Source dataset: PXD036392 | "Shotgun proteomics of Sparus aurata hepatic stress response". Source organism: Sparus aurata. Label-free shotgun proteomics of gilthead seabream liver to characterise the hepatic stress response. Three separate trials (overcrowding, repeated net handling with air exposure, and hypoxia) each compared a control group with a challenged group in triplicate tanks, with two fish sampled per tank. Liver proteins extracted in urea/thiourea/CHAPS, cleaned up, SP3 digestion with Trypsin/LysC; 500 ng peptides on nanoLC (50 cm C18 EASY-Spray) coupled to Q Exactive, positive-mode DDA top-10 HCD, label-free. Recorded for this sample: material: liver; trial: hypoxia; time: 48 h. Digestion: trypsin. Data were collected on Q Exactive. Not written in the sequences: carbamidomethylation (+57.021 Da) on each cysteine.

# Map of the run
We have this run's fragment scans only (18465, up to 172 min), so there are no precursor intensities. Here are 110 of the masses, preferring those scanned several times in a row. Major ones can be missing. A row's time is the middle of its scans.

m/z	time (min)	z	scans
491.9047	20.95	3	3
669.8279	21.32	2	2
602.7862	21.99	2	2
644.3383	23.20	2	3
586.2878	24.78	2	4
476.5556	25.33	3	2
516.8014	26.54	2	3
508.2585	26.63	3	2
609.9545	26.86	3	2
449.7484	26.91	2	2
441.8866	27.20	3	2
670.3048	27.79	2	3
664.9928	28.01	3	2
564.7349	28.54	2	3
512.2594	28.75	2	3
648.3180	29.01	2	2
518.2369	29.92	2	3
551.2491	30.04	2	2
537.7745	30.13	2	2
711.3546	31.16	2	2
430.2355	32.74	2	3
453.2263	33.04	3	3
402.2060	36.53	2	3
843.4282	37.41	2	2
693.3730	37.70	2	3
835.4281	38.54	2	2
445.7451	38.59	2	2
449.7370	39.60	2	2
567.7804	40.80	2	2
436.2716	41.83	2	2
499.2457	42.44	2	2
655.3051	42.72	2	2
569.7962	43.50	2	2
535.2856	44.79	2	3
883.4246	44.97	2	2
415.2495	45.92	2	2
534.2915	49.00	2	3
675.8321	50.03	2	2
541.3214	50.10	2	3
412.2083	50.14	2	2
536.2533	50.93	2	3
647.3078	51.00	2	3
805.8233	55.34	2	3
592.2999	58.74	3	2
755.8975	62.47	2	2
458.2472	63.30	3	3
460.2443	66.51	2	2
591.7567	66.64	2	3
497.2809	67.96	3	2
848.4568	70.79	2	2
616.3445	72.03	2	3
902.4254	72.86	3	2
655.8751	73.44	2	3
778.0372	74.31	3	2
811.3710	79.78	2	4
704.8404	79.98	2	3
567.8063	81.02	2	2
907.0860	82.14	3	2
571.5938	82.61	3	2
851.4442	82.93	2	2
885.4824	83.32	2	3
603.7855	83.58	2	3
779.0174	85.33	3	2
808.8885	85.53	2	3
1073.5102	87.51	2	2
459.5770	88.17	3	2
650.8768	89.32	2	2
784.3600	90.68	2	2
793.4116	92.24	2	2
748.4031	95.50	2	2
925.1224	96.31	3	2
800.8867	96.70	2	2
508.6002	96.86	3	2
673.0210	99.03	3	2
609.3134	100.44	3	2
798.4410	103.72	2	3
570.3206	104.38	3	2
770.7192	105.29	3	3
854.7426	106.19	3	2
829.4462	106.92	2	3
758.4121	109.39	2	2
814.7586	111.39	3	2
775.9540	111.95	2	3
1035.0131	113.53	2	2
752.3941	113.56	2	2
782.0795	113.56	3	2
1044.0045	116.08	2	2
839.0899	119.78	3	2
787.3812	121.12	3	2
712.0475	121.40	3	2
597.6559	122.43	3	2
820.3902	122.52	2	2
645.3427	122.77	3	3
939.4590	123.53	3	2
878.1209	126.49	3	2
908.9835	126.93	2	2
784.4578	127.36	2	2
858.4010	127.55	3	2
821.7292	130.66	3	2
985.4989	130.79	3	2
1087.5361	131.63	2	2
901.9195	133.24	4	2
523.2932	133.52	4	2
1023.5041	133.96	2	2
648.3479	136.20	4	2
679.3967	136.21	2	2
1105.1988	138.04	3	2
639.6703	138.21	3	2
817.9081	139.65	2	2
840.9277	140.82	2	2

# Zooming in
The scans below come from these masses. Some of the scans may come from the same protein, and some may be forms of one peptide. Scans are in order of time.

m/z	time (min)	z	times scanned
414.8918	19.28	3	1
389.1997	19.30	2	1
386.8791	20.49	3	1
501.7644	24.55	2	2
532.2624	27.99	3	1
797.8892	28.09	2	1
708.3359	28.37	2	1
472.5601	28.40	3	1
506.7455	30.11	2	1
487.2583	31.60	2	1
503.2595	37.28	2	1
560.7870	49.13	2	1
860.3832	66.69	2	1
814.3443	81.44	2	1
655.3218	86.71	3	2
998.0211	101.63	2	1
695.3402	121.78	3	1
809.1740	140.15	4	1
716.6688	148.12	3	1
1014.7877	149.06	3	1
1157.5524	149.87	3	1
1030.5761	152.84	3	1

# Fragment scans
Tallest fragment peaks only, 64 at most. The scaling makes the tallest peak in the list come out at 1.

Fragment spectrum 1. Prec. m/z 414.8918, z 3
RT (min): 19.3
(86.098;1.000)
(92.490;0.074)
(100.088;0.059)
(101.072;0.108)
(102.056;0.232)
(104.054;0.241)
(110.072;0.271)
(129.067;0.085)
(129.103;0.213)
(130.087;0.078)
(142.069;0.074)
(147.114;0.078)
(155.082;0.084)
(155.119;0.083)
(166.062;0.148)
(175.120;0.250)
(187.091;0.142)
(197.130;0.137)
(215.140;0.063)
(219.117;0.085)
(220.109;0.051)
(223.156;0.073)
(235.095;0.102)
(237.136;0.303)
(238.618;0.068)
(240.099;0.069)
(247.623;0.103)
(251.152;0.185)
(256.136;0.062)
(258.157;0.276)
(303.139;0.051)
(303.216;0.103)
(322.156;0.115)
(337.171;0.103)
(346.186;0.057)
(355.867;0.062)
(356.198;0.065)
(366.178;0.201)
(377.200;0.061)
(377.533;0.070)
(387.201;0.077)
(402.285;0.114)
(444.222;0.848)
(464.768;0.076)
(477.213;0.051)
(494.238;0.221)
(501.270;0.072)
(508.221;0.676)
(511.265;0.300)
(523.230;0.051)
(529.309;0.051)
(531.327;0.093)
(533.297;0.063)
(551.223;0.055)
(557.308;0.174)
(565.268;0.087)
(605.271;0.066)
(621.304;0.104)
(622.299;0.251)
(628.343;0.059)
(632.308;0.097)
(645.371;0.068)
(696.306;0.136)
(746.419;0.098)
Call: LHM(ox)VTNEVKR
Assignment confidence: 99%
Assignments: 86.098 L/I immonium, 110.072 H immonium, 175.120 y1, 104.054 M immonium, 102.056 E immonium, 251.152 b2, 402.285 y3, 303.216 y2, 746.419 y6, 531.327 y4, 223.156 a2, 377.533 y9(3+) isotope, 645.371 y5, 377.200 y9(3+), 628.343 y5-17
Further peaks fit a co-eluting peptide: VHEQQLGEM(ox)R (3+), giving 237.136 b2, 322.156 y2, 366.178 b3, 494.238 b4, 508.221 y4, 621.304 y5, 622.299 b5

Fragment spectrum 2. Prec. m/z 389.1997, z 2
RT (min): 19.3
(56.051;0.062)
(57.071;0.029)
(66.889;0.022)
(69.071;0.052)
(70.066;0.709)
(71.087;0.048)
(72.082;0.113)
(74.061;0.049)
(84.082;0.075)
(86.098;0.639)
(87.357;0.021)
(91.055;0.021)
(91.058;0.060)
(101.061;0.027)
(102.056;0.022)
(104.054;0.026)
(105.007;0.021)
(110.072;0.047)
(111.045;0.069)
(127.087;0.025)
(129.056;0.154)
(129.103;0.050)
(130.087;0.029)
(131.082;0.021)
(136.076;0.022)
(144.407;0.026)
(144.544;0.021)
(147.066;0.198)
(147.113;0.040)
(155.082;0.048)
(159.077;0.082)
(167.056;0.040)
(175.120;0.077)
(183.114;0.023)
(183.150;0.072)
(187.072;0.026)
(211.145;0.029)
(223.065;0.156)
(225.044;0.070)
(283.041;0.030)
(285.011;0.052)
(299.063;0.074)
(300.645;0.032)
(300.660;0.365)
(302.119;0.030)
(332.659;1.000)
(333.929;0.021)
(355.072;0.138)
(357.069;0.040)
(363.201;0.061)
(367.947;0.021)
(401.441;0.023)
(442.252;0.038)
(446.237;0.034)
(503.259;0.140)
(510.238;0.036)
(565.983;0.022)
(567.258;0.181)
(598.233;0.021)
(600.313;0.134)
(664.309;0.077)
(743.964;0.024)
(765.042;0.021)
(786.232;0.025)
Call: IPGM(ox)STR
Assignment confidence: 75%
Assignments: 332.659 y6(2+), 70.066 P immonium, 86.098 L/I immonium, 300.660 y6-64(2+), 567.258 y5, 503.259 y5-64, 600.313 y6-64, 175.120 y1, 664.309 y6, 183.150 a2, 363.201 y3, 74.061 T immonium, 155.082 PG internal, 510.238 y4, 446.237 y4-64, 302.119 PGM(ox) internal, 211.145 b2, 104.054 M immonium, 127.087 PG-28 internal

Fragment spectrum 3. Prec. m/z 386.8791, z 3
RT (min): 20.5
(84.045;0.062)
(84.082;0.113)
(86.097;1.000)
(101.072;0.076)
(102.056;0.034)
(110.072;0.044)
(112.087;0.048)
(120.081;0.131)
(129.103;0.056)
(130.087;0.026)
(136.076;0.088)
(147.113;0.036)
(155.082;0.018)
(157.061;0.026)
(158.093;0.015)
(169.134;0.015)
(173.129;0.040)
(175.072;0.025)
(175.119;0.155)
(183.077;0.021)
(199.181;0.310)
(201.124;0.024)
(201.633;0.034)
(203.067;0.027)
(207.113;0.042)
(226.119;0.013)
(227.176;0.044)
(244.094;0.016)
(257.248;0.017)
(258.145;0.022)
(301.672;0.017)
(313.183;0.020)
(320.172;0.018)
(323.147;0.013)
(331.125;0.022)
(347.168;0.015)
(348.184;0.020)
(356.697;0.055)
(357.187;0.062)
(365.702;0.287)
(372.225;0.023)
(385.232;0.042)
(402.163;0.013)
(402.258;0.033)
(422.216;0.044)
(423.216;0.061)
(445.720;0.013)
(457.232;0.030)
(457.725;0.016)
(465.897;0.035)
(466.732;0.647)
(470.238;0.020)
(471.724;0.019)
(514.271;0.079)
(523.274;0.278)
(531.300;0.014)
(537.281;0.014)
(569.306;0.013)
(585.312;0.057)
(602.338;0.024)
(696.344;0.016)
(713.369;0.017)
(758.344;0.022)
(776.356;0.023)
Call: LLSDQAEARR
Assignment confidence: 99%
Assignments: 86.097 L/I immonium, 466.732 y8(2+), 199.181 a2, 365.702 y6(2+), 523.274 y9(2+), 175.119 y1, 514.271 y4-17, 101.072 Q immonium, 357.187 y6-17(2+), 84.045 E-18 immonium, 423.216 y7(2+), 585.312 y5-17, 356.697 y6-18(2+), 112.087 R-17 immonium, 227.176 b2, 385.232 y3-17, 173.129 LS-28 internal, 102.056 E immonium, 201.633 y3(2+), 402.258 y3, 203.067 SD internal, 175.072 SD-28 internal, 201.124 LS internal, 602.338 y5, 331.125 SDQ internal, 301.672 y5(2+), 713.369 y6-17, 457.725 y8-18(2+), 244.094 DQ internal, 158.093 y1-17, 531.300 y4, 402.163 SDQA internal

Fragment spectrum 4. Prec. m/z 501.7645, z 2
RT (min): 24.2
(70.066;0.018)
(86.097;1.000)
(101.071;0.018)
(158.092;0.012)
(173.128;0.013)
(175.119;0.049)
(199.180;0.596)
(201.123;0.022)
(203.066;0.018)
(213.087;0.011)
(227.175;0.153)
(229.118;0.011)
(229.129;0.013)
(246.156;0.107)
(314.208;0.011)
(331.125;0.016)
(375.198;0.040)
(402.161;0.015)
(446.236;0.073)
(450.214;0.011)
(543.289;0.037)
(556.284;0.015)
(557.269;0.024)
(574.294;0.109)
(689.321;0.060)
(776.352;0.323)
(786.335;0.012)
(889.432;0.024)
Relative to scan 3, this peptide measures about 156.10 Da lighter. Shared peaks include scan 3's b2 and y1. Moved by the same mass: scan 3's y3 to 246.156 (y2 here), y4 to 375.198 (y3 here), y5 to 446.236 (y4 here).
Call: LLSDQAEAR
Assignment confidence: 99%
Assignments: 86.097 L/I immonium, 199.180 a2, 776.352 y7, 227.175 b2, 574.294 y5, 246.156 y2, 446.236 y4, 689.321 y6, 175.119 y1, 375.198 y3, 889.432 y8, 557.269 y5-17, 201.123 LS internal, 203.066 SD internal, 101.071 Q immonium, 331.125 SDQ internal, 556.284 y5-18, 402.161 SDQA internal, 173.128 LS-28 internal, 229.129 y2-17, 158.092 y1-17, 314.208 b3

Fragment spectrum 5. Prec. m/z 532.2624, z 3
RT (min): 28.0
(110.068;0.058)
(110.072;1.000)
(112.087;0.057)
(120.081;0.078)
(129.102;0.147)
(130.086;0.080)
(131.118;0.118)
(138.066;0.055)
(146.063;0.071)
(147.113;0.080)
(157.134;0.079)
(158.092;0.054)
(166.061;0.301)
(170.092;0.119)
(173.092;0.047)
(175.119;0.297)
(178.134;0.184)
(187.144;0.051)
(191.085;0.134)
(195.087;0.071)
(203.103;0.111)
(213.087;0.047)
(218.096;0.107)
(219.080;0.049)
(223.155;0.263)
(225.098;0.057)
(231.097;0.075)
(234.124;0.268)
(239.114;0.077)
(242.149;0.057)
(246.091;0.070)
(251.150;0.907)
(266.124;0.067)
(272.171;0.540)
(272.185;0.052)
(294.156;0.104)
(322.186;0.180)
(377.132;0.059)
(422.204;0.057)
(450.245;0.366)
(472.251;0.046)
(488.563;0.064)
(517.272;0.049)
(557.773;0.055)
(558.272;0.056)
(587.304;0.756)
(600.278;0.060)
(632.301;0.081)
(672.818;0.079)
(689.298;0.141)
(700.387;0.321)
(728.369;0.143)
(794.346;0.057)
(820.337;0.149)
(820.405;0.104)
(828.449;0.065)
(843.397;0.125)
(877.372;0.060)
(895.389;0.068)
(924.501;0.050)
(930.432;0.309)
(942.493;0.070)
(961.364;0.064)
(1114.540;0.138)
Call: LHTEGDNQLHQFR
Assignment confidence: 99%
Assignments: 110.072 H immonium, 251.150 b2, 587.304 y4, 450.245 y3, 700.387 y5, 175.119 y1, 223.155 a2, 322.186 y2, 1114.540 y9, 203.103 TE-28 internal, 294.156 y4(2+), 672.818 y11(2+), 120.081 F immonium, 239.114 HT internal, 231.097 TE internal, 942.493 y7, 895.389 b8, 266.124 HQ internal, 828.449 y6, 877.372 b8-18, 242.149 QL internal, 112.087 R-17 immonium, 558.272 y9(2+) isotope, 557.773 y9(2+), 158.092 y1-17, 213.087 TE-18 internal

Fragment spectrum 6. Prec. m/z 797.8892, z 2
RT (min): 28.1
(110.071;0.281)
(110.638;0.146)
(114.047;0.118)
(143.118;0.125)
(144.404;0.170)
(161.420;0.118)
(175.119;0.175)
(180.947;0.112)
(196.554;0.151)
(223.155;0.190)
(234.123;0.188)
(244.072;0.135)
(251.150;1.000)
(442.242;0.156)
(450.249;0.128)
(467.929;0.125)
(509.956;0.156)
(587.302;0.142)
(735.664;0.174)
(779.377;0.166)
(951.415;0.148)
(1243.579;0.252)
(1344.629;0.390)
Same neutral mass as scan 5, in a different charge state and at about the same time. Recurring here: that scan's b2, y1, y3 and y4.
Call: LHTEGDNQLHQFR
Assignment confidence: 90%
Assignments: 251.150 b2, 1344.629 y11, 110.071 H immonium, 1243.579 y10, 223.155 a2, 175.119 y1, 587.302 y4, 450.249 y3

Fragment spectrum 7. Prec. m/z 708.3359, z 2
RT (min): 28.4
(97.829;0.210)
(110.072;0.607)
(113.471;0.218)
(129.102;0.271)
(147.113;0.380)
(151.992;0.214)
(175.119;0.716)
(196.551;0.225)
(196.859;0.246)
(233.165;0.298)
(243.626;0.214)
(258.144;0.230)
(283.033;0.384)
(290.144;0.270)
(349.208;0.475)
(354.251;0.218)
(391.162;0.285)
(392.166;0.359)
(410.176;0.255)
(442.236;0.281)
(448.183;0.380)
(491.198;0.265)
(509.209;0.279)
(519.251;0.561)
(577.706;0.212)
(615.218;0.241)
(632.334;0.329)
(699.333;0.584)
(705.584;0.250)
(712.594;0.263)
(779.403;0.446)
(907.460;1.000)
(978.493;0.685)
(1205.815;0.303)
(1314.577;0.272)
Call: EGGGHAQFITGADR
Assignment confidence: 99%
Assignments: 907.460 y8, 175.119 y1, 978.493 y9, 110.072 H immonium, 699.333 parent-18(2+), 519.251 y5, 779.403 y7, 632.334 y6, 509.209 b6, 290.144 y2, 491.198 b6-18

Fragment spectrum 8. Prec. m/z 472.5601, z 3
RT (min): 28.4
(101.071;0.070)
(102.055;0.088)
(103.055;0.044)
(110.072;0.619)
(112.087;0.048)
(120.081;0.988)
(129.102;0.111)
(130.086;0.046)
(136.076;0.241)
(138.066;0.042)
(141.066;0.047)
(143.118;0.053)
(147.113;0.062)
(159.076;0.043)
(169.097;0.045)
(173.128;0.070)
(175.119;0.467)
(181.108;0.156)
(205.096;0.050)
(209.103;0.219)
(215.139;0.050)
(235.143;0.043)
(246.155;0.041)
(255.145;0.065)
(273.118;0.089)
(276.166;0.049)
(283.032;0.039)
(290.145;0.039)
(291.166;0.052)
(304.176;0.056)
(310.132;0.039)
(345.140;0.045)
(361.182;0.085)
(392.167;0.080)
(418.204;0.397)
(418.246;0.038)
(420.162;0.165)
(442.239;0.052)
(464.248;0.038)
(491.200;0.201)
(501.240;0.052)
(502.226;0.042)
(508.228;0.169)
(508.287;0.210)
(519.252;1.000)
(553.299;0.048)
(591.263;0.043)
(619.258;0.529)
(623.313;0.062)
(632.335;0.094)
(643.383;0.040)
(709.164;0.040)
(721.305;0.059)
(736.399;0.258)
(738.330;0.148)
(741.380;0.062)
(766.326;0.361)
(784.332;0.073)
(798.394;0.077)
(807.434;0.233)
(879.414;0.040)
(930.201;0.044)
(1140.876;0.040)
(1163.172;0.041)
Same neutral mass as scan 7, in a different charge state and at about the same time. Recurring here: that scan's y1, y2, y5 and y6.
Call: EGGGHAQFITGADR
Assignment confidence: 90%
Assignments: 519.252 y5, 120.081 F immonium, 110.072 H immonium, 619.258 b7-18, 175.119 y1, 418.204 y4, 766.326 b8-18, 209.103 HA internal, 491.200 b6-18, 420.162 b5-18, 181.108 HA-28 internal, 632.335 y6, 273.118 y2-17, 102.055 a1, 361.182 y3, 784.332 b8, 101.071 Q immonium, 501.240 y5-18, 215.139 IT internal, 112.087 R-17 immonium, 345.140 TGAD internal, 159.076 a2, 502.226 y5-17, 879.414 b9-18, 290.145 y2, 310.132 b7-18(2+)

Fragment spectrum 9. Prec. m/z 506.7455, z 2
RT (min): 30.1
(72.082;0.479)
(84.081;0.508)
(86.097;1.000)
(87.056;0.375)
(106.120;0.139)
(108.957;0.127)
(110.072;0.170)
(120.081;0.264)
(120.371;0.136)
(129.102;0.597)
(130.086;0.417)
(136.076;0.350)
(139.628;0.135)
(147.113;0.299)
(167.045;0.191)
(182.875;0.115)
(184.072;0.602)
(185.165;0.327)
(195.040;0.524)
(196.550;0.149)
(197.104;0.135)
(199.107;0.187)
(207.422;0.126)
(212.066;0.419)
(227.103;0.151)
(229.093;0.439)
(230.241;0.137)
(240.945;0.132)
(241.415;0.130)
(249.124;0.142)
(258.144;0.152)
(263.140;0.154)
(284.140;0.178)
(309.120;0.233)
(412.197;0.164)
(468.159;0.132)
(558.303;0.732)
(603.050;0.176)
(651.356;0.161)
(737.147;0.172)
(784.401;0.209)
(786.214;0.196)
Call: NNPEPWQK
Assignment confidence: 90%
Assignments: 558.303 y4, 129.102 y1-18, 84.081 K-17 immonium, 229.093 b2, 212.066 b2-17, 130.086 y1-17, 87.056 a1, 147.113 y1, 309.120 b3-17, 784.401 y6, 412.197 PWQ internal, 258.144 y2-17

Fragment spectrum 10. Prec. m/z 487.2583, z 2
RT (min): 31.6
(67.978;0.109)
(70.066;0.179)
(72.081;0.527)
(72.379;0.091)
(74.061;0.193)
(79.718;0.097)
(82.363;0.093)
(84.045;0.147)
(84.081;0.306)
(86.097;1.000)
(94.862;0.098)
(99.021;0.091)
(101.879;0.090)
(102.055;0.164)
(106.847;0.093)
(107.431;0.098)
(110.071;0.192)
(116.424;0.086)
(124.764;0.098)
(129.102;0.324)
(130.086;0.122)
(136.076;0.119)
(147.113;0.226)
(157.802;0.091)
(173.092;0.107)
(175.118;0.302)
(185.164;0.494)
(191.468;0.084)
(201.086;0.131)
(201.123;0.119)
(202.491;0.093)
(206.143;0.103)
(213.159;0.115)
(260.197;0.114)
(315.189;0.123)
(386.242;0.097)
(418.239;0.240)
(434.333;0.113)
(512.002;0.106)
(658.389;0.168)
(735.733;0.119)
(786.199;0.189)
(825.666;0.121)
Call: none found

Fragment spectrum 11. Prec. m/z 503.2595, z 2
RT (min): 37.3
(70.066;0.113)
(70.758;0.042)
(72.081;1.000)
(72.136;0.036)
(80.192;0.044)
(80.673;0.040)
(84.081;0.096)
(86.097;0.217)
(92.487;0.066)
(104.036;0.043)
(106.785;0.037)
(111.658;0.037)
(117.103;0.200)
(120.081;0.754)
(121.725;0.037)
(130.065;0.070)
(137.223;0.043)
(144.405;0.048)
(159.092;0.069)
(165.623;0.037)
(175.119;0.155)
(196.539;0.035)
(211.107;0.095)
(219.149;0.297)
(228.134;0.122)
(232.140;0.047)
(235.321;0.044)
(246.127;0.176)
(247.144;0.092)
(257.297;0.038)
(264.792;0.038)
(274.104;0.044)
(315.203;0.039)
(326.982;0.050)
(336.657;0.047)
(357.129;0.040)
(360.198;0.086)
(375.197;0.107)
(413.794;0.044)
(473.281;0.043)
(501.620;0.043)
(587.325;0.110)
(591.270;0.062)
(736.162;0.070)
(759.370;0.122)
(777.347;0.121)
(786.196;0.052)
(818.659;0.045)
Call: VFGDNIQGR
Assignment confidence: 99%
Assignments: 72.081 V immonium, 120.081 F immonium, 219.149 a2, 86.097 L/I immonium, 175.119 y1, 228.134 NI internal, 759.370 y7, 587.325 y5, 247.144 b2, 360.198 y3, 232.140 y2, 473.281 y4

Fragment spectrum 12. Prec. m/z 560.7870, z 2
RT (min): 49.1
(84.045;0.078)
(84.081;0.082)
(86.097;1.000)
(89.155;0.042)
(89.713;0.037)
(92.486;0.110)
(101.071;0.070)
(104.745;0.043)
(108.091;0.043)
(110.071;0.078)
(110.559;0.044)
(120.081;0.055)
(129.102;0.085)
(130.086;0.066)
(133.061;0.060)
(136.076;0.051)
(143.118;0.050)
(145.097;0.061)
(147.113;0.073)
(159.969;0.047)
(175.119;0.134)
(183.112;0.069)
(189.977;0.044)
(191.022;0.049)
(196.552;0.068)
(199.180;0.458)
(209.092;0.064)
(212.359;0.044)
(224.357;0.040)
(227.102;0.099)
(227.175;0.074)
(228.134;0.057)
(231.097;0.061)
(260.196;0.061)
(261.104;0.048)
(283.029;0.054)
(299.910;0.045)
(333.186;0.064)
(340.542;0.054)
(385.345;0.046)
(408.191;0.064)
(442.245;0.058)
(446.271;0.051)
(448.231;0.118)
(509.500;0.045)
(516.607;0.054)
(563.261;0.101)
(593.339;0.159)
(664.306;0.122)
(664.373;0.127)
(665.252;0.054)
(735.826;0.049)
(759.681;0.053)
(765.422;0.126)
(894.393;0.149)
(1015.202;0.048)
Call: LLTETDCLR
Assignment confidence: 99%
Assignments: 86.097 L/I immonium, 199.180 a2, 894.393 y7, 175.119 y1, 664.306 y5, 448.231 y3, 563.261 y4, 84.045 E-18 immonium, 227.175 b2, 231.097 TE internal

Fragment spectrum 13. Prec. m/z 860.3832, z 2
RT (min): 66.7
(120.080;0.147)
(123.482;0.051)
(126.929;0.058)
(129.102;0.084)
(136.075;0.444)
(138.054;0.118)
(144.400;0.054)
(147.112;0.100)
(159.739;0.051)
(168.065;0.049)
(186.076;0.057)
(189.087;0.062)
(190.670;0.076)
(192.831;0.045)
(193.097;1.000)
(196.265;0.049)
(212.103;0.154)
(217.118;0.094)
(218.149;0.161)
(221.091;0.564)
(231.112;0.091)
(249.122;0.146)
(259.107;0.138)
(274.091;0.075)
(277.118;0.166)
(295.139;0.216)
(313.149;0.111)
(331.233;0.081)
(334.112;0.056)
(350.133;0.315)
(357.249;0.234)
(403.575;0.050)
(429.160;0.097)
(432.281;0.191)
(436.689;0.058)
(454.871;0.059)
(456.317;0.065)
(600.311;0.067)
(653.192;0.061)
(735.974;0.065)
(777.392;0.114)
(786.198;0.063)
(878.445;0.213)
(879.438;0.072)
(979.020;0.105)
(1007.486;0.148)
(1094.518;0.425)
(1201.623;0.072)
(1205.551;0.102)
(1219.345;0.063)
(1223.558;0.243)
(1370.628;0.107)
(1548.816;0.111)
Call: GYEFESETDTETIAK
Assignment confidence: 99%
Assignments: 193.097 a2, 221.091 b2, 136.075 Y immonium, 1094.518 y10, 350.133 b3, 1223.558 y11, 878.445 y8, 432.281 y4, 277.118 EF internal, 218.149 y2, 1007.486 y9, 120.080 F immonium, 249.122 EF-28 internal, 259.107 EF-18 internal, 777.392 y7, 1370.628 y12, 1205.551 y11-18, 147.112 y1, 129.102 y1-18, 331.233 y3

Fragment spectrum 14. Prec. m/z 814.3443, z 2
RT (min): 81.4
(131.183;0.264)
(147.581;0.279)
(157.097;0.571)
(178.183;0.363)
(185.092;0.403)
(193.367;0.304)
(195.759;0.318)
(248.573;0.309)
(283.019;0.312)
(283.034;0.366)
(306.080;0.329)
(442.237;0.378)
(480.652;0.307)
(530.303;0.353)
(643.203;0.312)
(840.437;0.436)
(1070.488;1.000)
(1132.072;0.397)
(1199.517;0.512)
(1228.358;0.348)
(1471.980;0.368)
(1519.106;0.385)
Call: SPDEEDDYFNLQR
Assignment confidence: 90%
Assignments: 1070.488 y8, 157.097 a2, 840.437 y6, 185.092 b2, 530.303 y4

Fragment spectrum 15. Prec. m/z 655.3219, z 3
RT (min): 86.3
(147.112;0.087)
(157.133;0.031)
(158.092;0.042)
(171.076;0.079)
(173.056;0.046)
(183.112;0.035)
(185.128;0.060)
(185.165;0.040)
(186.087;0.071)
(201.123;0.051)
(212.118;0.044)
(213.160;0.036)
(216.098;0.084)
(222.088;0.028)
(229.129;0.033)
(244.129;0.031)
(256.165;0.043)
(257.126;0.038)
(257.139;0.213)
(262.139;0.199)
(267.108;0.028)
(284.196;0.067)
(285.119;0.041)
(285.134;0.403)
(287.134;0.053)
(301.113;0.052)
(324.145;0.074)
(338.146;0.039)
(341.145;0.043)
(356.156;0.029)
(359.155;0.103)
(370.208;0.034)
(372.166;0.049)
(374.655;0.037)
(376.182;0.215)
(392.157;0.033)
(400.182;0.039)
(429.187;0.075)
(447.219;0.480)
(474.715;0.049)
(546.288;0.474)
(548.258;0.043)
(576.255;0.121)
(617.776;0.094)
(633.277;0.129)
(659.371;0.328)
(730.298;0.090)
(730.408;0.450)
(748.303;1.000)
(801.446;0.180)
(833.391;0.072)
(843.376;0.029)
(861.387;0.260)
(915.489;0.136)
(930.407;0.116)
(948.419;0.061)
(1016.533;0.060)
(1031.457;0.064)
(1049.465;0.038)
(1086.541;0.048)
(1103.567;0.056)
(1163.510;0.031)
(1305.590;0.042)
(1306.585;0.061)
Call: HFSGFGDISTNAAIVANDK
Assignment confidence: 99%
Assignments: 748.303 b7, 447.219 y4, 546.288 y5, 730.408 y7, 285.134 b2, 659.371 y6, 861.387 b8, 376.182 y3, 257.139 a2, 262.139 y2, 801.446 y8, 915.489 y9, 633.277 b6, 576.255 b5, 930.407 b9-18, 359.155 y3-17, 617.776 b12(2+), 730.298 b7-18, 147.112 y1, 216.098 TN internal, 429.187 b4, 833.391 a8, 186.087 NA internal, 284.196 AIV internal, 1031.457 b10-18, 948.419 b9, 1306.585 b13 isotope, 185.128 AI internal, 1016.533 y10, 1103.567 y11, 287.134 TNA internal, 301.113 AND internal, 201.123 IS internal, 372.166 b3, 474.715 b9(2+), 1086.541 y11-17, 173.056 GD internal, 256.165 AAI internal, 548.258 a5, 1305.590 b13, 158.092 NA-28 internal, 185.165 IV-28 internal, 400.182 VAND internal, 257.126 NAA internal, 1049.465 b10, 374.655 b7(2+), 213.160 IV internal, 183.112 IS-18 internal, 370.208 NAAI internal, 157.133 AI-28 internal, 244.129 y2-18, 1163.510 b11, 843.376 b8-18

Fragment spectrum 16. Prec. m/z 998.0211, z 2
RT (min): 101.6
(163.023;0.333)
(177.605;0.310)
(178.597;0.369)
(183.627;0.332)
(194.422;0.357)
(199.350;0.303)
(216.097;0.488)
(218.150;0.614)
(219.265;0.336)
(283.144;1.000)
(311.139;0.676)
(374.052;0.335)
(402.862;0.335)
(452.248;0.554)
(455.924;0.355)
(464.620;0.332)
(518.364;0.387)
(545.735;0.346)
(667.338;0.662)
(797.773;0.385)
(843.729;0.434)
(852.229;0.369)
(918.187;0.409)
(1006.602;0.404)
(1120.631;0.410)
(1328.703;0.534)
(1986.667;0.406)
Call: YFIEQGHNILLSQSFAK
Assignment confidence: 90%
Assignments: 283.144 a2, 311.139 b2, 667.338 y6, 218.150 y2, 452.248 y4, 1328.703 b11, 216.097 SQ internal, 1120.631 y10, 1006.602 y9

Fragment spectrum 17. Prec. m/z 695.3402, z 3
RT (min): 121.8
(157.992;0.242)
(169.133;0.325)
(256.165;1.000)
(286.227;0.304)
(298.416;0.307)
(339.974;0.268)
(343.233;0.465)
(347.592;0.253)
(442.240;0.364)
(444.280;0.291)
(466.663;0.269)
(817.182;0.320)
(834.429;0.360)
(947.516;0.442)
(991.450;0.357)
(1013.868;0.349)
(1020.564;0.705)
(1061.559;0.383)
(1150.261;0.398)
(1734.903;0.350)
Call: EGAANAFAQYNLDQFTPVK
Assignment confidence: 90%
Assignments: 343.233 y3, 947.516 y8, 1061.559 y9, 834.429 y7, 444.280 y4

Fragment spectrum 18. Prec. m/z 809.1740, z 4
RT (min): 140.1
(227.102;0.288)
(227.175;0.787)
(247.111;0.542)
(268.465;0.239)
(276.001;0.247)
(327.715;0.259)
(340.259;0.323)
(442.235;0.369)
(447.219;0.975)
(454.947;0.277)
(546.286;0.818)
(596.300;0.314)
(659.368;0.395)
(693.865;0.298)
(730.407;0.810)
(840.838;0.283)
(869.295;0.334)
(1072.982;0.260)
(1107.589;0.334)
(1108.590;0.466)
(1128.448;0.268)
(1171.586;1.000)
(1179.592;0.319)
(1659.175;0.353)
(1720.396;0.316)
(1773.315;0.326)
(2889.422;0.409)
Relative to scan 15, this peptide measures about 1269.72 Da heavier. The peaks in common include that scan's y4, y5, y6 and y7.
Call: LLIVYPWTQRHFSGFGDISTNAAIVANDK
Assignment confidence: 60%
Assignments: 447.219 y4, 546.286 y5, 730.407 y7, 227.175 b2, 659.368 y6, 340.259 b3

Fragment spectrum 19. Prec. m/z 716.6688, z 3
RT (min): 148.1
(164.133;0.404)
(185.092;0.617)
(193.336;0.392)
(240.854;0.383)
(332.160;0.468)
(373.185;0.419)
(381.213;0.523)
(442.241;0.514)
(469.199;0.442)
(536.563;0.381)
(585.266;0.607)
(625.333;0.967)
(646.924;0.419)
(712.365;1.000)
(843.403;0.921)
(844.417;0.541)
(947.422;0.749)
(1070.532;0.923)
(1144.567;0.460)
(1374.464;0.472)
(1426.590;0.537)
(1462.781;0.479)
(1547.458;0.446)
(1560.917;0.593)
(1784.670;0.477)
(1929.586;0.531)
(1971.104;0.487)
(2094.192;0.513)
Call: DPPFQFNTMNLMSPFSFK
Assignment confidence: 90%
Assignments: 712.365 y6, 625.333 y5, 1070.532 y9, 843.403 y7, 947.422 b8, 185.092 a2, 585.266 b5, 381.213 y3, 332.160 SPF internal, 373.185 PFQ internal

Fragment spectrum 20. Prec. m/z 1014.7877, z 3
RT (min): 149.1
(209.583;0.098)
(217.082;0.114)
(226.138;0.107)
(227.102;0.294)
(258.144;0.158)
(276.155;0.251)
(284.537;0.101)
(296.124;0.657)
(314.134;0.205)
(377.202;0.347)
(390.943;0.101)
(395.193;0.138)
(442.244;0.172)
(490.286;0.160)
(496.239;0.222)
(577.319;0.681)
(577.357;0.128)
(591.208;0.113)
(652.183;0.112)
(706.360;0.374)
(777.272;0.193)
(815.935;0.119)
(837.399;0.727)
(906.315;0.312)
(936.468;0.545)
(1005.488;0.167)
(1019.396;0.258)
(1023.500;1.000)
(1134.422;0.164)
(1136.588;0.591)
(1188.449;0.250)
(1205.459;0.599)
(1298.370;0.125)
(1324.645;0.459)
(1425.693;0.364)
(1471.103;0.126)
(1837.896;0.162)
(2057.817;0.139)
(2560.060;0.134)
Call: TDMGGEEGEIDAPESVTGMLSVMESLTEK
Assignment confidence: 99%
Assignments: 1023.500 y9, 837.399 y7, 577.319 y5, 296.124 PES-18 internal, 1205.459 b12, 1136.588 y10, 936.468 y8, 1324.645 y12, 706.360 y6, 1425.693 y13, 377.202 y3, 906.315 b9, 227.102 PE internal, 1019.396 b10, 276.155 y2, 314.134 PES internal, 777.272 b8, 1005.488 y9-18, 1134.422 b11, 1837.896 y17, 490.286 y4, 258.144 y2-18, 217.082 b2, 591.208 b6

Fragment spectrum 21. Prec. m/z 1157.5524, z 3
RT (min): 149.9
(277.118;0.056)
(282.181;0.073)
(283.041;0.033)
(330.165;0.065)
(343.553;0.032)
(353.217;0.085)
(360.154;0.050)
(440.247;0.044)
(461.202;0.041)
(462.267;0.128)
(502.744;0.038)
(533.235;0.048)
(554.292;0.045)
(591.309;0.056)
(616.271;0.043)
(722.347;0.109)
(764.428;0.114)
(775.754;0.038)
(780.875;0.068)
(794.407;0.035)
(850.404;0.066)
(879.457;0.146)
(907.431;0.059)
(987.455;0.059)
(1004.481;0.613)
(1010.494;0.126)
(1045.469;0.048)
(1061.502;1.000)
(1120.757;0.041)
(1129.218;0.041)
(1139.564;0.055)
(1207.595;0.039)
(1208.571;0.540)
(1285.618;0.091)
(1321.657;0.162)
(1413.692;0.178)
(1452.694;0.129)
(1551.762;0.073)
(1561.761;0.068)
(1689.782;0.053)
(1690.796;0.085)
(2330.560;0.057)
Call: PALASGGPIDMFGAQFETEVMLFGPGQMETSVR
Assignment confidence: 99%
Assignments: 1061.502 y10, 1004.481 y9, 1208.571 y11, 1413.692 b15, 1321.657 y12, 879.457 b10, 1452.694 y13, 462.267 y4, 1010.494 b11, 764.428 b9, 722.347 y6, 1285.618 b14, 353.217 b4, 1690.796 b17 isotope, 1551.762 y14, 282.181 b3, 850.404 y7, 330.165 TEV internal, 907.431 y8, 987.455 y9-17, 277.118 FE internal, 591.309 y5, 1689.782 b17, 554.292 b7, 440.247 b5, 461.202 TEVM internal, 502.744 y9(2+)

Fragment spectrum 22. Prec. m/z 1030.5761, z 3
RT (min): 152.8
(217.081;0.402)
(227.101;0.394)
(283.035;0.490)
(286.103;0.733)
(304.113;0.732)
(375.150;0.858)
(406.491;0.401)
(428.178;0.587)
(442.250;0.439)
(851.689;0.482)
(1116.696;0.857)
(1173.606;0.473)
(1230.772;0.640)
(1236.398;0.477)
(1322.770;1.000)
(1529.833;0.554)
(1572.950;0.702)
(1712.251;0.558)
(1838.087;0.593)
Call: STDAAPEPASILVGHAETLLPLLSLLGLYK
Assignment confidence: 60%
Assignments: 1322.770 y25(2+), 375.150 b4, 1116.696 y10, 286.103 b3-18, 304.113 b3, 1572.950 y14, 1838.087 y17, 428.178 b5-18, 217.081 TD internal, 227.101 PE internal

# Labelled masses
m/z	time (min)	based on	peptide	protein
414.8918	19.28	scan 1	LHM(ox)VTNEVKR	ATP5PB
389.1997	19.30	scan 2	IPGM(ox)STR (uncertain)	C-factor-like (A0A671YXL5), if the peptide is right
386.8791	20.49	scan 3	LLSDQAEARR	RPL19
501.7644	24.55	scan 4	LLSDQAEAR	RPL19
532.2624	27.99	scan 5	LHTEGDNQLHQFR	ugl
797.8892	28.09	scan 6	LHTEGDNQLHQFR	ugl
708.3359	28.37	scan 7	EGGGHAQFITGADR	VIT domain-containing protein (A0A671W195)
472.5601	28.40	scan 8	EGGGHAQFITGADR	VIT domain-containing protein (A0A671W195)
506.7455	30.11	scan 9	NNPEPWQK	NDUFA4
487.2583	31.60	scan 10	not assigned	-
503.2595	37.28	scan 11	VFGDNIQGR	marc1
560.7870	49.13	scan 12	LLTETDCLR	HAAO
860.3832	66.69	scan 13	GYEFESETDTETIAK	GFPT1
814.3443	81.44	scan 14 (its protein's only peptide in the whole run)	SPDEEDDYFNLQR	cpped1 (rests on one peptide)
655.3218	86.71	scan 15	HFSGFGDISTNAAIVANDK	a variant or close relative of HBE1
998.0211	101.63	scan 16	YFIEQGHNILLSQSFAK	GOT2
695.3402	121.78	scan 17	EGAANAFAQYNLDQFTPVK	CAPZA2
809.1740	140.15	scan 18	LLIVYPWTQRHFSGFGDISTNAAIVANDK (uncertain)	a variant or close relative of HBE1, if the peptide is right
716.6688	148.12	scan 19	DPPFQFNTMNLMSPFSFK	HAAO
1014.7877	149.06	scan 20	TDMGGEEGEIDAPESVTGMLSVMESLTEK	C-factor-like (A0A671YXL5)
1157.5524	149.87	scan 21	PALASGGPIDMFGAQFETEVMLFGPGQMETSVR	HAAO
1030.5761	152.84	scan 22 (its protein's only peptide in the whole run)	STDAAPEPASILVGHAETLLPLLSLLGLYK (uncertain)	MINPP1, if the peptide is right (rests on one peptide)

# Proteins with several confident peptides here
- Scans 3 and 4: 2 peptides of Ribosomal protein L19 (RPL19, A0A671W369). These scans cover residues 154-163 of its 197 residues.
- Scans 12, 19 and 21: 3 peptides of 3-hydroxyanthranilate 3,4-dioxygenase (HAAO, A0A671V7P0). These scans cover residues 112-120, 170-187 and 195-227 of its 287 residues.